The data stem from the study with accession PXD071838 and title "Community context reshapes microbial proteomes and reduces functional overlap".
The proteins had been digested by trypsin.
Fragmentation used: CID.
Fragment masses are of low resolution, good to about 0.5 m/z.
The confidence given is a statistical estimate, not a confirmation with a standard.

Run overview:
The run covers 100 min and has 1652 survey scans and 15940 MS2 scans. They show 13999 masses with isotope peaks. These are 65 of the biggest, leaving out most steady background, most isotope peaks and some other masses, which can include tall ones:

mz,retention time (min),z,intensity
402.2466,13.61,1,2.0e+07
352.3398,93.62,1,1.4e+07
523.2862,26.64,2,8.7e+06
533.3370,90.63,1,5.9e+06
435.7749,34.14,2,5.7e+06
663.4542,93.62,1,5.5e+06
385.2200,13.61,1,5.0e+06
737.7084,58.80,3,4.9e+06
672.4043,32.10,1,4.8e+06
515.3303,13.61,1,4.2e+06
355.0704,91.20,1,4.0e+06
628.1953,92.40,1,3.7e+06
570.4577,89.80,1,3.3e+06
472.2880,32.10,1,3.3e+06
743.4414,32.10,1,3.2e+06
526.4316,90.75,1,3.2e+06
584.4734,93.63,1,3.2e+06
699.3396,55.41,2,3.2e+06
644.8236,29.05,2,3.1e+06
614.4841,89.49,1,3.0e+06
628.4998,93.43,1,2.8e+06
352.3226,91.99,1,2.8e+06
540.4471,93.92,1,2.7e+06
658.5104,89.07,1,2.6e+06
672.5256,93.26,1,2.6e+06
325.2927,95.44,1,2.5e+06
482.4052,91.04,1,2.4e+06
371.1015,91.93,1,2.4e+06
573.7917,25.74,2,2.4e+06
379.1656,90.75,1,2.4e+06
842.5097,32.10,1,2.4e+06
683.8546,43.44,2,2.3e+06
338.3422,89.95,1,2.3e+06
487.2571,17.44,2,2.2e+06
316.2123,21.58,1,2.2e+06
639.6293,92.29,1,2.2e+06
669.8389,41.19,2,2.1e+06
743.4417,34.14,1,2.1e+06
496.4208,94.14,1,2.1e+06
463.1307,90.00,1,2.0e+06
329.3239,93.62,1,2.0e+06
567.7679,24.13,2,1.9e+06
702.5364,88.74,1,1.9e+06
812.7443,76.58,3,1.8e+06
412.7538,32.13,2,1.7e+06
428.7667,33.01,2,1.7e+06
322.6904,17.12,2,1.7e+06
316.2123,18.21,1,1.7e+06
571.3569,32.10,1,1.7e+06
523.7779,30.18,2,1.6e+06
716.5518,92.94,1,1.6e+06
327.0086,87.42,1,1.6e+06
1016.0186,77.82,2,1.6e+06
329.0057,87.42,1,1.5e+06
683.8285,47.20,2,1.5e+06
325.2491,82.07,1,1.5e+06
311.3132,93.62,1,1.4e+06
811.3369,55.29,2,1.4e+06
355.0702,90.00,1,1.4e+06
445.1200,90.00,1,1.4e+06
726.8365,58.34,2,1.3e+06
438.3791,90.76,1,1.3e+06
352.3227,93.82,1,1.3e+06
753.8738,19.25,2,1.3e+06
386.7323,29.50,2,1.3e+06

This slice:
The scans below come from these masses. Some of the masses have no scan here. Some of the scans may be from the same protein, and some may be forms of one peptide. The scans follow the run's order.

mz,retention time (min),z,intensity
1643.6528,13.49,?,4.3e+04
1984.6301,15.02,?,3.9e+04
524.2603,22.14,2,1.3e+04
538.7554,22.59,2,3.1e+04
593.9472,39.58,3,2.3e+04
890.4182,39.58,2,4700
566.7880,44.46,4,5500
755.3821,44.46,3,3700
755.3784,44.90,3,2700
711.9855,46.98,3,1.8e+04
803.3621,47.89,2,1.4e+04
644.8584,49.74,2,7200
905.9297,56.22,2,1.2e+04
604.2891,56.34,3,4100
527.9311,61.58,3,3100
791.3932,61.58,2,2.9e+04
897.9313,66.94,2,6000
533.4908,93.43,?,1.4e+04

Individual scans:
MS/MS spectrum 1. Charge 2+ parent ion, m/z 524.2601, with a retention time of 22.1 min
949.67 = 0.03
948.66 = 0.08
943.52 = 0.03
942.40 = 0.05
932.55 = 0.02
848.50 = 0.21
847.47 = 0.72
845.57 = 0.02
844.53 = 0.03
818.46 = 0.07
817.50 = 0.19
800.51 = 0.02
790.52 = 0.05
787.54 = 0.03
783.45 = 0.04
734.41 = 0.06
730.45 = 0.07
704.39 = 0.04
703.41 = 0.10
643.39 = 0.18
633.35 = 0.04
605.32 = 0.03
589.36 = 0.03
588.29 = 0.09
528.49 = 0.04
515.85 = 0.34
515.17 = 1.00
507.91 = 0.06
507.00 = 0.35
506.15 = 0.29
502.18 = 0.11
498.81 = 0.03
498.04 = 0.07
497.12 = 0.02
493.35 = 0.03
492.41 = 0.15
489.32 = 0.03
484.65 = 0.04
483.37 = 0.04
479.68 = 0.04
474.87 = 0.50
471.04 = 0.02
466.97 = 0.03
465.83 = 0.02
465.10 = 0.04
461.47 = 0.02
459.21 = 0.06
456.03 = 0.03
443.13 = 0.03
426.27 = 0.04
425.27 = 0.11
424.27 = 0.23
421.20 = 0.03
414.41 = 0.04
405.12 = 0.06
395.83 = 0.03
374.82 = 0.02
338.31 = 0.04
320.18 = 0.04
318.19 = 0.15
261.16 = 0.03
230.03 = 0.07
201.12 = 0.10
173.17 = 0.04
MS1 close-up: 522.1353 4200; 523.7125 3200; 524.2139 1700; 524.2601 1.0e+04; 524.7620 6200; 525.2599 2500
Leading candidate: VTGM(+15.99)DPIGGGK (99%)
From: Elongation factor G (SAMN02745229_02341, A0A1M5ZJ88, Butyrivibrio fibrisolvens)
Ion assignments: {"a2": 173.17, "b2": 201.12, "y3": 261.16, "y4": 318.19, "b4": 405.12, "y9²⁺": 424.27, "y10²⁺": 474.87, "b5-H2O": 502.18, "precursor-H2O²⁺": 515.17, "y7": 643.39, "b7": 730.45, "b8": 787.54, "b9": 844.53, "y9": 847.47, "y9+i": 848.50}

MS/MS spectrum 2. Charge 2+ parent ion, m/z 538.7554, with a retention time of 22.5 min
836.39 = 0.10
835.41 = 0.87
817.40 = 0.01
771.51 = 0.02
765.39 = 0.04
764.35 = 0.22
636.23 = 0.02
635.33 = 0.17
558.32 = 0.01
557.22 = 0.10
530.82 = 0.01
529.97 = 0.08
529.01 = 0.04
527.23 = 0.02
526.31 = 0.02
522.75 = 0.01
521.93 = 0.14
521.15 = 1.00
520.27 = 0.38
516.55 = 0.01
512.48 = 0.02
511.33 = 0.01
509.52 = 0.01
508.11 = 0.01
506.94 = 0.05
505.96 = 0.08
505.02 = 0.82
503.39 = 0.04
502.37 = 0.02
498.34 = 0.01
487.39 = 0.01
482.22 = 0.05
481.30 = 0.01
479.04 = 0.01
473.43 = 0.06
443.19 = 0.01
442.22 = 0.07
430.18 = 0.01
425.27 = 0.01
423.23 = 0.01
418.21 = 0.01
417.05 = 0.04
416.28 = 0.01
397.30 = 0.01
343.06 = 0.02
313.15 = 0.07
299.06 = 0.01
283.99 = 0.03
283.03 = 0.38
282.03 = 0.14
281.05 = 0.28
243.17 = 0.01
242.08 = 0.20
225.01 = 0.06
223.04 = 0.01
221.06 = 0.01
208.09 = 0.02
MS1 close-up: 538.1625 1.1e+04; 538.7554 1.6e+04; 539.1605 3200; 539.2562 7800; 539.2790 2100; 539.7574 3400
Leading candidate: LQAEDPTM(+15.99)R (99%)
From: Elongation factor G (SAMN02745229_02341, A0A1M5ZJ88, Butyrivibrio fibrisolvens)
Ion assignments: {"b2-NH3": 225.01, "b2": 242.08, "b3": 313.15, "b4": 442.22, "b4+i": 443.19, "y8²⁺": 482.22, "y4": 520.27, "precursor-H2O²⁺": 529.97, "b5": 557.22, "b5+i": 558.32, "y5": 635.33, "y6": 764.35, "y6+i": 765.39, "y7": 835.41, "y7+i": 836.39}

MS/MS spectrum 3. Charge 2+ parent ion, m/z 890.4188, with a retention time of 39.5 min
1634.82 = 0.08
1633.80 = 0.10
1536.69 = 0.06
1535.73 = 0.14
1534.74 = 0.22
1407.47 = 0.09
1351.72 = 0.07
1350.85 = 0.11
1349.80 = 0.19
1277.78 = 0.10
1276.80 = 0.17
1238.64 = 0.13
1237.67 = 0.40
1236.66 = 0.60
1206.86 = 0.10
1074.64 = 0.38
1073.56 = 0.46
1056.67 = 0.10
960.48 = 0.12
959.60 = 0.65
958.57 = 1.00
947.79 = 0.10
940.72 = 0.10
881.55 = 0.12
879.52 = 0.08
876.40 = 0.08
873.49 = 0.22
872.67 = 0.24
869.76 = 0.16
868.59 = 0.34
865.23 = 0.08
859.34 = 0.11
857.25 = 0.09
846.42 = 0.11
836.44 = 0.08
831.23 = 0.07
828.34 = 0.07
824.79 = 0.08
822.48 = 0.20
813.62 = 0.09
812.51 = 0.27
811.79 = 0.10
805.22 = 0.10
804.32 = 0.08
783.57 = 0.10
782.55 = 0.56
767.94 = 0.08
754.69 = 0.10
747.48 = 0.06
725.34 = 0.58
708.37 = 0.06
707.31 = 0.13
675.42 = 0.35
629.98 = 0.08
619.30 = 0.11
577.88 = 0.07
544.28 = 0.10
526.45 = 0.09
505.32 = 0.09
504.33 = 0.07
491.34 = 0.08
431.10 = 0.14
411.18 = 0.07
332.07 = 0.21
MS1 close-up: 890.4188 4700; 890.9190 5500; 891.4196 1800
Leading candidate: TDDVLYDPNKDEEVK (99%)
From: Elongation factor G (SAMN02745229_02341, A0A1M5ZJ88, Butyrivibrio fibrisolvens)
Ion assignments: {"b3": 332.07, "b4": 431.10, "y4": 504.33, "b5-H2O": 526.45, "b5": 544.28, "y5": 619.30, "b11-H2O²⁺": 629.98, "y11²⁺": 675.42, "b6": 707.31, "b6+i": 708.37, "y12²⁺": 725.34, "y6": 747.48, "b13²⁺": 767.94, "y13²⁺": 782.55, "b7-H2O": 804.32, "b7": 822.48, "y14-H2O²⁺": 831.23, "precursor-H2O²⁺": 881.55, "y8": 958.57, "y8+i": 959.60, "y9": 1073.56, "y9+i": 1074.64, "y10": 1236.66, "y10+i": 1237.67, "b11": 1276.80, "b11+i": 1277.78, "y11": 1349.80, "y11+i": 1350.85, "b13": 1534.74, "b13+i": 1535.73, "b14": 1633.80, "b14+i": 1634.82}

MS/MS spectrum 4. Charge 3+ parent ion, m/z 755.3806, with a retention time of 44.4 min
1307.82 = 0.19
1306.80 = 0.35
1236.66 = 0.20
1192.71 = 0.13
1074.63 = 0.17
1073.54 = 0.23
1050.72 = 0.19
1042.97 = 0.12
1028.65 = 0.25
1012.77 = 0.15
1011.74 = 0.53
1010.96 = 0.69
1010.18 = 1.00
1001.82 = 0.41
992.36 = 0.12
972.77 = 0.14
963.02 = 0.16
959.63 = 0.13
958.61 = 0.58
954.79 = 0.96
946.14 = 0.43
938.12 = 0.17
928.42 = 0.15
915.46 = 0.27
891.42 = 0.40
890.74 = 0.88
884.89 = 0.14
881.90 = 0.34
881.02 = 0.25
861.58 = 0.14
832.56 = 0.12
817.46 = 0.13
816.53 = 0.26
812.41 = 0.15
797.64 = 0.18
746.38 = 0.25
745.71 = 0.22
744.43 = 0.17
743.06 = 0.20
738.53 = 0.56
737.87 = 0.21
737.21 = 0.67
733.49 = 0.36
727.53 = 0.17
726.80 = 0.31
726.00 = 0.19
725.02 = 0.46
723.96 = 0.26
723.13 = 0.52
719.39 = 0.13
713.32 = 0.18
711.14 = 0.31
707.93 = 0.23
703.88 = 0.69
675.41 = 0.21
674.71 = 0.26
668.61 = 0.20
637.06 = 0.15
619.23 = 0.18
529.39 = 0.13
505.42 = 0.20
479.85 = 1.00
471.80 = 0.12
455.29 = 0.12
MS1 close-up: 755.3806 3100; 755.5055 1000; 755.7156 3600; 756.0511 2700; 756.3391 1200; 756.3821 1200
Against scan 3, the neutral mass is about 484.30 Da heavier. The peaks in common include scan 3's y8, y9, y10, y11²⁺ and y12²⁺. Shifted by that mass, divided by the ion's charge: scan 3's b3 to 816.53 (b8 here), b4 to 915.46 (b9 here), b5 to 1028.65 (b10 here), b7 to 1306.80 (b12 here), b13²⁺ to 1010.18 (b18²⁺ here).
Leading candidate: SGVLKTDDVLYDPNKDEEVK (99%)
From: Elongation factor G (SAMN02745229_02341, A0A1M5ZJ88, Butyrivibrio fibrisolvens)
Ion assignments: {"y8²⁺": 479.85, "y10²⁺ or y5": 619.23, "y16³⁺": 637.06, "y11²⁺": 675.41, "y12²⁺": 725.02, "y19³⁺": 726.80, "b8": 816.53, "b8+i": 817.46, "y7": 861.58, "b16²⁺": 881.02, "y15²⁺": 890.74, "b9": 915.46, "y16²⁺": 954.79, "y8": 958.61, "y8+i": 959.63, "b18²⁺": 1010.18, "b10": 1028.65, "b19-H2O²⁺": 1050.72, "y9": 1073.54, "y9+i": 1074.63, "y10": 1236.66, "b12": 1306.80, "b12+i": 1307.82}

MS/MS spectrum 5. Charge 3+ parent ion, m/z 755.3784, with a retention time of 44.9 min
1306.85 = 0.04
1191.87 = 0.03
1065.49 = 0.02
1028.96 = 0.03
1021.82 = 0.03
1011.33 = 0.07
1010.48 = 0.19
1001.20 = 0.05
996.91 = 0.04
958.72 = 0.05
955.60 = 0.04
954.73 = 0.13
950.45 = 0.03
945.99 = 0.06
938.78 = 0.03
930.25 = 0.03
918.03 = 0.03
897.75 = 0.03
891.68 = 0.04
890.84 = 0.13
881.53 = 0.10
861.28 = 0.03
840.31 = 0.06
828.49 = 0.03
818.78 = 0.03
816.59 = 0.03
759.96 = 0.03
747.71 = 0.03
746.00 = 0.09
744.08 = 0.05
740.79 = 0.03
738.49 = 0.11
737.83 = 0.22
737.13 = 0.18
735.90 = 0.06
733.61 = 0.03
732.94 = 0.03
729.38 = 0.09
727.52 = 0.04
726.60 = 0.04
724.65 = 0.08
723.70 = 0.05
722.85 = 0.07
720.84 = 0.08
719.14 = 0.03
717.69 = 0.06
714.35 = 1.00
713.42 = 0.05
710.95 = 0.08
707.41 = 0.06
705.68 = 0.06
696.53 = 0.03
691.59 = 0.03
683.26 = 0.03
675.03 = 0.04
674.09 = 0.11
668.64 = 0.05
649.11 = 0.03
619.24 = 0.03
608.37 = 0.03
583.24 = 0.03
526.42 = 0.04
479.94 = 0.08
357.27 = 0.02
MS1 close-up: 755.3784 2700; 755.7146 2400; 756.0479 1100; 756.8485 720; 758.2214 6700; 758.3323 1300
The same precursor as scan 4 and at about the same time. The peaks in common include that scan's b8, y7, y8²⁺, y15²⁺ and y16²⁺.
Leading candidate: SGVLKTDDVLYDPNKDEEVK (99%)
From: Elongation factor G (SAMN02745229_02341, A0A1M5ZJ88, Butyrivibrio fibrisolvens)
Ion assignments: {"y8²⁺": 479.94, "y5": 619.24, "b18³⁺": 674.09, "y6-H2O": 729.38, "b8": 816.59, "y7": 861.28, "y15²⁺": 890.84, "y16²⁺": 954.73}

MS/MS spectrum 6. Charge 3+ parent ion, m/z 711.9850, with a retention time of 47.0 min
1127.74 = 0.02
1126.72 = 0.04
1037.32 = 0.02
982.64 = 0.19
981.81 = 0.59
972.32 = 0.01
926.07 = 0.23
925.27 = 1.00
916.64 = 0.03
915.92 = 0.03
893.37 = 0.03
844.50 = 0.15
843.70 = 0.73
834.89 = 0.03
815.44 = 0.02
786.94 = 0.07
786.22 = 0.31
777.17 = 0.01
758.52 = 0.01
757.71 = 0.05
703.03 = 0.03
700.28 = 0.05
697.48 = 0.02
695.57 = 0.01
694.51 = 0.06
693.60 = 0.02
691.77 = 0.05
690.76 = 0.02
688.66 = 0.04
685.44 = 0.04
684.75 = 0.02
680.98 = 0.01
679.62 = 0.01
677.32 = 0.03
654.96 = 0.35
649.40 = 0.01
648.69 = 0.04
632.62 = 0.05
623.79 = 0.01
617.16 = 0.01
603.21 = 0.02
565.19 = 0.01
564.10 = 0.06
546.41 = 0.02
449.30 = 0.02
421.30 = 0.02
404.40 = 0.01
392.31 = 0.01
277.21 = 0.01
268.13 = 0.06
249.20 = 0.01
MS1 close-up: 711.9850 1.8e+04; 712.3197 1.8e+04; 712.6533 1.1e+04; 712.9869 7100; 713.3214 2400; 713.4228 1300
Leading candidate: ATLYDGSYHPVDSSEM(+15.99)AFK (99%)
From: Elongation factor G (SAMN02745229_02341, A0A1M5ZJ88, Butyrivibrio fibrisolvens)
Ion assignments: {"b3-H2O": 268.13, "y11²⁺": 632.62, "y17³⁺": 654.96, "y13²⁺": 757.71, "y14²⁺": 786.22, "y15²⁺": 843.70, "y16-H2O²⁺": 915.92, "y16²⁺": 925.27, "y17²⁺": 981.81, "y10": 1126.72, "y10+i": 1127.74}

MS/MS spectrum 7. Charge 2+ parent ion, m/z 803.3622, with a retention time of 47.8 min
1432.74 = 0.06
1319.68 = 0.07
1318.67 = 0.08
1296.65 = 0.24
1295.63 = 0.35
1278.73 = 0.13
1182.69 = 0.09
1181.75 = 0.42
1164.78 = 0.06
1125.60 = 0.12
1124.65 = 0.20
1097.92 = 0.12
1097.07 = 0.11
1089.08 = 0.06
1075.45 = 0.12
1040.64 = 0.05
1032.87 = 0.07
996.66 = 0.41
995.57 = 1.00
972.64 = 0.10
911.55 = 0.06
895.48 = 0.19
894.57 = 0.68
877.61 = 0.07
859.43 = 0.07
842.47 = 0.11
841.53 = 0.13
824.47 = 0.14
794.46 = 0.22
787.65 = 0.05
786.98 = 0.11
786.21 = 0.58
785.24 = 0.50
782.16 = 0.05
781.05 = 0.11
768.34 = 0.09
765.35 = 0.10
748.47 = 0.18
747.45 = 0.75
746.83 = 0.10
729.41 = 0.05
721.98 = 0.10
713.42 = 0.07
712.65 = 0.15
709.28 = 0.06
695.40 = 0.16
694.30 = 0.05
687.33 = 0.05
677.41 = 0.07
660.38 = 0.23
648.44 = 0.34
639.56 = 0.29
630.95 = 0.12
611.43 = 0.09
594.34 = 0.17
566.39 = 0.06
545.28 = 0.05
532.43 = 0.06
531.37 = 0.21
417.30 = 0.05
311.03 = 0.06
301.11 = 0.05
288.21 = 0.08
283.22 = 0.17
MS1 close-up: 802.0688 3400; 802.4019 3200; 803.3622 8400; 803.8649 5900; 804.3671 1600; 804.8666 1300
Leading candidate: YFNGETFSENEIR (99%)
From: Elongation factor G (SAMN02745229_02341, A0A1M5ZJ88, Butyrivibrio fibrisolvens)
Ion assignments: {"a2": 283.22, "y2": 288.21, "y3": 417.30, "y4": 531.37, "y4+i": 532.43, "b5-NH3": 594.34, "b5": 611.43, "y11-H2O²⁺": 639.56, "y11²⁺": 648.44, "y5": 660.38, "b6-H2O": 694.30, "b6-NH3": 695.40, "y12²⁺": 721.98, "y6-H2O": 729.41, "y6": 747.45, "y6+i": 748.47, "precursor-H2O²⁺": 794.46, "b7-H2O": 841.53, "b7": 859.43, "y7-NH3": 877.61, "y7": 894.57, "y7+i": 895.48, "y8": 995.57, "y8+i": 996.66, "b9": 1075.45, "y9": 1124.65, "y9+i": 1125.60, "y10": 1181.75, "y10+i": 1182.69, "y11-NH3": 1278.73, "y11": 1295.63, "y11+i": 1296.65, "b11": 1318.67, "b11+i": 1319.68}

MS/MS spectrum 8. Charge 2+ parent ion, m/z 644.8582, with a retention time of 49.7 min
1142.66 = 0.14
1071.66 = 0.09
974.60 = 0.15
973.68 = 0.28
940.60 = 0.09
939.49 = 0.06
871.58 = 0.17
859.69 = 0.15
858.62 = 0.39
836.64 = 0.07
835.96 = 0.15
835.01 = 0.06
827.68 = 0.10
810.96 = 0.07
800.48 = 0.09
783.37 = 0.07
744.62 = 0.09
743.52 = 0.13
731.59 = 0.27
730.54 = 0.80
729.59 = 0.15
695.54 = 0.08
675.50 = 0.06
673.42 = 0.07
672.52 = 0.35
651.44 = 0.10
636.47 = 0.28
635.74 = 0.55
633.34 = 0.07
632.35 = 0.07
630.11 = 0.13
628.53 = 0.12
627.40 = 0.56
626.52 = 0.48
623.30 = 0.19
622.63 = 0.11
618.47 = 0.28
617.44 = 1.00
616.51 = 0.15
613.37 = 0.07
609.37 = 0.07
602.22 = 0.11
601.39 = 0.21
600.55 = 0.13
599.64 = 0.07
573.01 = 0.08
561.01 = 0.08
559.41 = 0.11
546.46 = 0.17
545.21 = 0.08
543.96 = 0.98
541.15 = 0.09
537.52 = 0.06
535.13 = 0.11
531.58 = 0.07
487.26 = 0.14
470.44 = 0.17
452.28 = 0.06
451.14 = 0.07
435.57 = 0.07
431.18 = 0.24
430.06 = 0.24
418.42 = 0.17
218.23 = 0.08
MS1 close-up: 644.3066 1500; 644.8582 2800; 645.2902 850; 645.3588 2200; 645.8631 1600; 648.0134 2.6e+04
Leading candidate: SDIDKIAQSLAK (99%)
From: Elongation factor G (SAMN02745229_02341, A0A1M5ZJ88, Butyrivibrio fibrisolvens)
Ion assignments: {"y2": 218.23, "y4": 418.42, "y8²⁺": 430.06, "b4": 431.18, "y10²⁺": 543.96, "y5": 546.46, "b5": 559.41, "y11²⁺": 601.39, "y6": 617.44, "y6+i": 618.47, "precursor-H2O²⁺": 635.74, "b6": 672.52, "b6+i": 673.42, "y7": 730.54, "y7+i": 731.59, "b7": 743.52, "y8": 858.62, "y8+i": 859.69, "b8": 871.58, "b9-H2O": 940.60, "y9": 973.68, "y9+i": 974.60, "b10": 1071.66, "b11": 1142.66}

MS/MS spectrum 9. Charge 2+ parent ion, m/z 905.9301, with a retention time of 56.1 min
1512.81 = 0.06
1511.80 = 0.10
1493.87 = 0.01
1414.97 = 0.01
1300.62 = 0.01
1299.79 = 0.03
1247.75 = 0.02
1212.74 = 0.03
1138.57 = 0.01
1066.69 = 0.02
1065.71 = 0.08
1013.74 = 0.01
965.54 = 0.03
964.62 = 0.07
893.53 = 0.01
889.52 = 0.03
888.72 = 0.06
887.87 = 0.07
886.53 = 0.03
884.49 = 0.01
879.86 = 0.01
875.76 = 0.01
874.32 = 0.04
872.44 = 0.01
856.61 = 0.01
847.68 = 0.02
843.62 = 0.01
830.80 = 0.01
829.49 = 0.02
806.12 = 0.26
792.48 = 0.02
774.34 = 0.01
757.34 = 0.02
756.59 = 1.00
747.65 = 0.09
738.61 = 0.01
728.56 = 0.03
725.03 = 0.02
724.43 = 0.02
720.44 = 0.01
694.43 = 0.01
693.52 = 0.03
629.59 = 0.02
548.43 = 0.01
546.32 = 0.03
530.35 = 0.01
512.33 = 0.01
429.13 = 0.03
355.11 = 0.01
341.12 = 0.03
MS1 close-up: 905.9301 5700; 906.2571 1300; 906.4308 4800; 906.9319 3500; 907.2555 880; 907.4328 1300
Leading candidate: VTVPDSFTGDVM(+15.99)GDLNK (99%)
From: Elongation factor G (SAMN02745229_02341, A0A1M5ZJ88, Butyrivibrio fibrisolvens)
Ion assignments: {"y5": 546.32, "y6": 693.52, "y6+i": 694.43, "b7-H2O": 728.56, "y14-H2O²⁺": 747.65, "y14²⁺": 756.59, "y15²⁺": 806.12, "b9-H2O": 886.53, "y9": 964.62, "y9+i": 965.54, "y10": 1065.71, "y10+i": 1066.69, "y11": 1212.74, "b12-H2O": 1247.75, "y12": 1299.79, "y12+i": 1300.62, "y14": 1511.80, "y14+i": 1512.81}

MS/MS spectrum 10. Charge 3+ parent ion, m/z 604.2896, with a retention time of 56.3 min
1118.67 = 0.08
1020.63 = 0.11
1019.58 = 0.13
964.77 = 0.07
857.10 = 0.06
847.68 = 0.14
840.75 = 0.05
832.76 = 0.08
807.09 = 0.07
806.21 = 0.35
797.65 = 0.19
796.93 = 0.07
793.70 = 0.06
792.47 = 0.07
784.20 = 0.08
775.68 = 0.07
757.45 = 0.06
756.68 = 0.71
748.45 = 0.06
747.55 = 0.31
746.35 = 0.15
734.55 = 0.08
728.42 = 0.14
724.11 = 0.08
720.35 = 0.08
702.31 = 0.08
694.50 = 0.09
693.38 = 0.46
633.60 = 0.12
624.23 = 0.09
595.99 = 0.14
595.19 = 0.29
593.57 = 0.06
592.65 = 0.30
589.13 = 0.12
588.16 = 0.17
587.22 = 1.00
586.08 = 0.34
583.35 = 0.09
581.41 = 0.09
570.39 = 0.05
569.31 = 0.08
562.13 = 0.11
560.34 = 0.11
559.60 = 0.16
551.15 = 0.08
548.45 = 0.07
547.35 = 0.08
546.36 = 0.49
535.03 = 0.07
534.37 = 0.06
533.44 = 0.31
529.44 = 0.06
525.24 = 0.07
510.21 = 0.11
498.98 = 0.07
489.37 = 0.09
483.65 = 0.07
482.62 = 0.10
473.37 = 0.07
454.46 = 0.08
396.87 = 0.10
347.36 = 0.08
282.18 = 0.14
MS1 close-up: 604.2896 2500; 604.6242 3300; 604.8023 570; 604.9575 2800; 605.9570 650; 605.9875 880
The same neutral mass as scan 9, in a different charge state and at about the same time. Shared peaks include scan 9's y5, y6, y14²⁺ and y15²⁺.
Leading candidate: VTVPDSFTGDVM(+15.99)GDLNK (99%)
From: Elongation factor G (SAMN02745229_02341, A0A1M5ZJ88, Butyrivibrio fibrisolvens)
Ion assignments: {"b3-H2O": 282.18, "y6²⁺": 347.36, "y7²⁺": 396.87, "y8²⁺": 454.46, "y9²⁺": 482.62, "y4": 489.37, "b10²⁺": 510.21, "y10²⁺": 533.44, "y5": 546.36, "y5+i": 547.35, "b6-H2O": 581.41, "b12²⁺": 633.60, "y6": 693.38, "y6+i": 694.50, "b7-H2O": 728.42, "b7": 746.35, "y14-H2O²⁺": 747.55, "y14²⁺": 756.68, "y7": 792.47, "y15²⁺": 806.21, "y16-H2O²⁺ or b8": 847.68, "b10": 1019.58, "b11": 1118.67}

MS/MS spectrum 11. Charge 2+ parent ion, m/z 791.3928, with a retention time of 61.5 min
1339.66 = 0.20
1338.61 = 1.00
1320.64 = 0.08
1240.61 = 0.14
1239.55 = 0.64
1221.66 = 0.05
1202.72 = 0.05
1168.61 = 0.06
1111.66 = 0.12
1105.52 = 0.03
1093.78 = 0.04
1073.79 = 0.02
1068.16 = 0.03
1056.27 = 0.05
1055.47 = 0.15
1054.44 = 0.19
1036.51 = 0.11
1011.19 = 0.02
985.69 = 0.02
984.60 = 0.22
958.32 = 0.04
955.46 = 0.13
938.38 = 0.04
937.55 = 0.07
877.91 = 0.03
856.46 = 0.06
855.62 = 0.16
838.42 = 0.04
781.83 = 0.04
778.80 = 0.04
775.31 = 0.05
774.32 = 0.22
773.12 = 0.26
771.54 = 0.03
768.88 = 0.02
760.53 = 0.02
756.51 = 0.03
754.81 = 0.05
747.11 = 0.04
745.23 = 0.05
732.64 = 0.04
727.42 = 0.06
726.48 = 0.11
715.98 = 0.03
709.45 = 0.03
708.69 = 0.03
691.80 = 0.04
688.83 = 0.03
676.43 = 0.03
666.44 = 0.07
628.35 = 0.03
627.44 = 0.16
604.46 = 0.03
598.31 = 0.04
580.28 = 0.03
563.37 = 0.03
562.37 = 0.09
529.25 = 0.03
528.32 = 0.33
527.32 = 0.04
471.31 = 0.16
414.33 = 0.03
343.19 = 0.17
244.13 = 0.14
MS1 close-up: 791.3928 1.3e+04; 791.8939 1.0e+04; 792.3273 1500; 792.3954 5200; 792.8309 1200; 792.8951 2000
Leading candidate: SYEFAEEVVGGAVPK (99%)
From: Elongation factor G (SAMN02745229_02341, A0A1M5ZJ88, Butyrivibrio fibrisolvens)
Ion assignments: {"y2": 244.13, "y3": 343.19, "y4": 414.33, "y5": 471.31, "b4": 527.32, "y6": 528.32, "y6+i": 529.25, "b5-H2O": 580.28, "b5": 598.31, "y7": 627.44, "y7+i": 628.35, "y13²⁺": 666.44, "y8": 726.48, "y9": 855.62, "b8-H2O": 937.55, "b8-H2O+i": 938.38, "b8": 955.46, "y10": 984.60, "y10+i": 985.69, "b9-H2O": 1036.51, "b9": 1054.44, "b10": 1111.66, "b11": 1168.61, "y12": 1202.72, "b12-H2O": 1221.66, "b12": 1239.55, "b12+i": 1240.61, "b13-H2O": 1320.64, "b13": 1338.61, "b13+i": 1339.66}

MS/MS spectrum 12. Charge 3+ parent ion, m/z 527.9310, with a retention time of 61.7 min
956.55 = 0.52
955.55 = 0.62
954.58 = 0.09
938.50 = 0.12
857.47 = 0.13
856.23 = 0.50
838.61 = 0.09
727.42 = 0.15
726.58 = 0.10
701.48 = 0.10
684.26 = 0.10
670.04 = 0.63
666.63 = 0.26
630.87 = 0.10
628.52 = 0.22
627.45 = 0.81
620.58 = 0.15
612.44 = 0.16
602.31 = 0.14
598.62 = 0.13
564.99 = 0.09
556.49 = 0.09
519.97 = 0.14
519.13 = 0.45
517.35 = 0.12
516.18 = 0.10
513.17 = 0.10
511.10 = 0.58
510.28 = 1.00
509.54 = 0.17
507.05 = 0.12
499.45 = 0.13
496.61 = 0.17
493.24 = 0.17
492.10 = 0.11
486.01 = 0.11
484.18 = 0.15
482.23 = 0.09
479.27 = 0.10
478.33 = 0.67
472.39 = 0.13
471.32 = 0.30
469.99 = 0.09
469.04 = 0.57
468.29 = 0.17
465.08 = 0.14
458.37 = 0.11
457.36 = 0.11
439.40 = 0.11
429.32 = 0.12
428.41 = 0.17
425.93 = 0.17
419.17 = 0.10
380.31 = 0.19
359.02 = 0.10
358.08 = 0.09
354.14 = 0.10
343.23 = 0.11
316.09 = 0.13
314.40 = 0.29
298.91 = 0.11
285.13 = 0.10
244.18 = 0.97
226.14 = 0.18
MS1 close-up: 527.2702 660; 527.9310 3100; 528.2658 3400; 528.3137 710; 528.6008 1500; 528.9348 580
The same neutral mass as scan 11, in a different charge state and at about the same time. Recurring here: scan 11's b8, y2, y3, y5, y7, y8 and y13²⁺.
Leading candidate: SYEFAEEVVGGAVPK (99%)
From: Elongation factor G (SAMN02745229_02341, A0A1M5ZJ88, Butyrivibrio fibrisolvens)
Ion assignments: {"y2": 244.18, "y7²⁺": 314.40, "y3": 343.23, "b3": 380.31, "y9²⁺": 428.41, "y5": 471.32, "y5+i": 472.39, "b8²⁺": 478.33, "y6-H2O": 510.28, "b10²⁺": 556.49, "b12²⁺": 620.58, "y7": 627.45, "y7+i": 628.52, "y13²⁺": 666.63, "b13²⁺": 670.04, "y8": 726.58, "b6": 727.42, "b7": 856.23, "b8": 955.55}

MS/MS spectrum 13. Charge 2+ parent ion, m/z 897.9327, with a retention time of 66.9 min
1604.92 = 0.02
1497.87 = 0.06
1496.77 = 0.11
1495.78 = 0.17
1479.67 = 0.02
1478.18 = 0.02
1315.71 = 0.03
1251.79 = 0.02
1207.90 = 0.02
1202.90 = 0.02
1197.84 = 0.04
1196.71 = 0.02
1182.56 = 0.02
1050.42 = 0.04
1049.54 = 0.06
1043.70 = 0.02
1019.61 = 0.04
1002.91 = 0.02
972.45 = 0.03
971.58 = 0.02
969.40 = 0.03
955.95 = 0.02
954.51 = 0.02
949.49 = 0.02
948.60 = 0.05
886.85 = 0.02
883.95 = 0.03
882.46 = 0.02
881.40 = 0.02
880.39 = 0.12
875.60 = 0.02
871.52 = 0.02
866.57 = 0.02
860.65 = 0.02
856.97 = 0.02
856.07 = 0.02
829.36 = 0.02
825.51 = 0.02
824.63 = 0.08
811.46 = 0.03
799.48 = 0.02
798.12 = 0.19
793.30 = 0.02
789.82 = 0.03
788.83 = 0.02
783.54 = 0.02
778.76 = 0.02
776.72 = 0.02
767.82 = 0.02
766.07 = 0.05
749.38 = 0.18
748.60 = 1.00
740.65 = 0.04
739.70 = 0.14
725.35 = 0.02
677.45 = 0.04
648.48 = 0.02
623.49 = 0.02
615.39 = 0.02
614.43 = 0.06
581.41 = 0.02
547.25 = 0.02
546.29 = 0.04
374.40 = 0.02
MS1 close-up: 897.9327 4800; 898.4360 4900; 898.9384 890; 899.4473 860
Compared with scan 9, this peptide measures about 15.99 Da lighter. Shared peaks include scan 9's y5. Moved by the same mass, divided by the ion's charge: scan 9's y6 to 677.45, y9 to 948.60, y10 to 1049.54, y14 to 1495.78, y14²⁺ to 748.60.
Leading candidate: VTVPDSFTGDVMGDLNK (99%)
From: Elongation factor G (SAMN02745229_02341, A0A1M5ZJ88, Butyrivibrio fibrisolvens)
Ion assignments: {"y3": 374.40, "y5": 546.29, "y5+i": 547.25, "y6": 677.45, "y14-H2O²⁺": 739.70, "y14²⁺": 748.60, "y7": 776.72, "y15²⁺": 798.12, "b8-H2O": 829.36, "y9": 948.60, "y9+i": 949.49, "b10": 1019.61, "y10": 1049.54, "y10+i": 1050.42, "y14": 1495.78, "y14+i": 1496.77}

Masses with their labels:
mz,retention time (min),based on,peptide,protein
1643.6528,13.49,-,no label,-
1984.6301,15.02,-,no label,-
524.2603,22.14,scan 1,VTGM(+15.99)DPIGGGK,Elongation factor G (A0A1M5ZJ88)
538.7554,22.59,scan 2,LQAEDPTM(+15.99)R,Elongation factor G (A0A1M5ZJ88)
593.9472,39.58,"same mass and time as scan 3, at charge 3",TDDVLYDPNKDEEVK,Elongation factor G (A0A1M5ZJ88)
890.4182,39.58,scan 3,TDDVLYDPNKDEEVK,Elongation factor G (A0A1M5ZJ88)
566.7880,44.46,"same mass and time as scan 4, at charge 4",SGVLKTDDVLYDPNKDEEVK,Elongation factor G (A0A1M5ZJ88)
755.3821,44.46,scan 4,SGVLKTDDVLYDPNKDEEVK,Elongation factor G (A0A1M5ZJ88)
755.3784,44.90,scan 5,SGVLKTDDVLYDPNKDEEVK,Elongation factor G (A0A1M5ZJ88)
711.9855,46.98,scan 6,ATLYDGSYHPVDSSEM(+15.99)AFK,Elongation factor G (A0A1M5ZJ88)
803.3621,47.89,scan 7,YFNGETFSENEIR,Elongation factor G (A0A1M5ZJ88)
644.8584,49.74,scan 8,SDIDKIAQSLAK,Elongation factor G (A0A1M5ZJ88)
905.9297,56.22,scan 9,VTVPDSFTGDVM(+15.99)GDLNK,Elongation factor G (A0A1M5ZJ88)
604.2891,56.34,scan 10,VTVPDSFTGDVM(+15.99)GDLNK,Elongation factor G (A0A1M5ZJ88)
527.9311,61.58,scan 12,SYEFAEEVVGGAVPK,Elongation factor G (A0A1M5ZJ88)
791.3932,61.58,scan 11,SYEFAEEVVGGAVPK,Elongation factor G (A0A1M5ZJ88)
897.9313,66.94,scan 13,VTVPDSFTGDVMGDLNK,Elongation factor G (A0A1M5ZJ88)
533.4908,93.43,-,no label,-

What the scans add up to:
- Scans 1, 2, 3, 4, 5, 6, 7, 8, 9, 10, 11, 12 and 13: 9 peptides of Elongation factor G (SAMN02745229_02341, A0A1M5ZJ88, Butyrivibrio fibrisolvens). These scans cover residues 225-237, 326-345, 411-431, 515-529, 558-576, 603-619 and 624-634 of its 697 residues.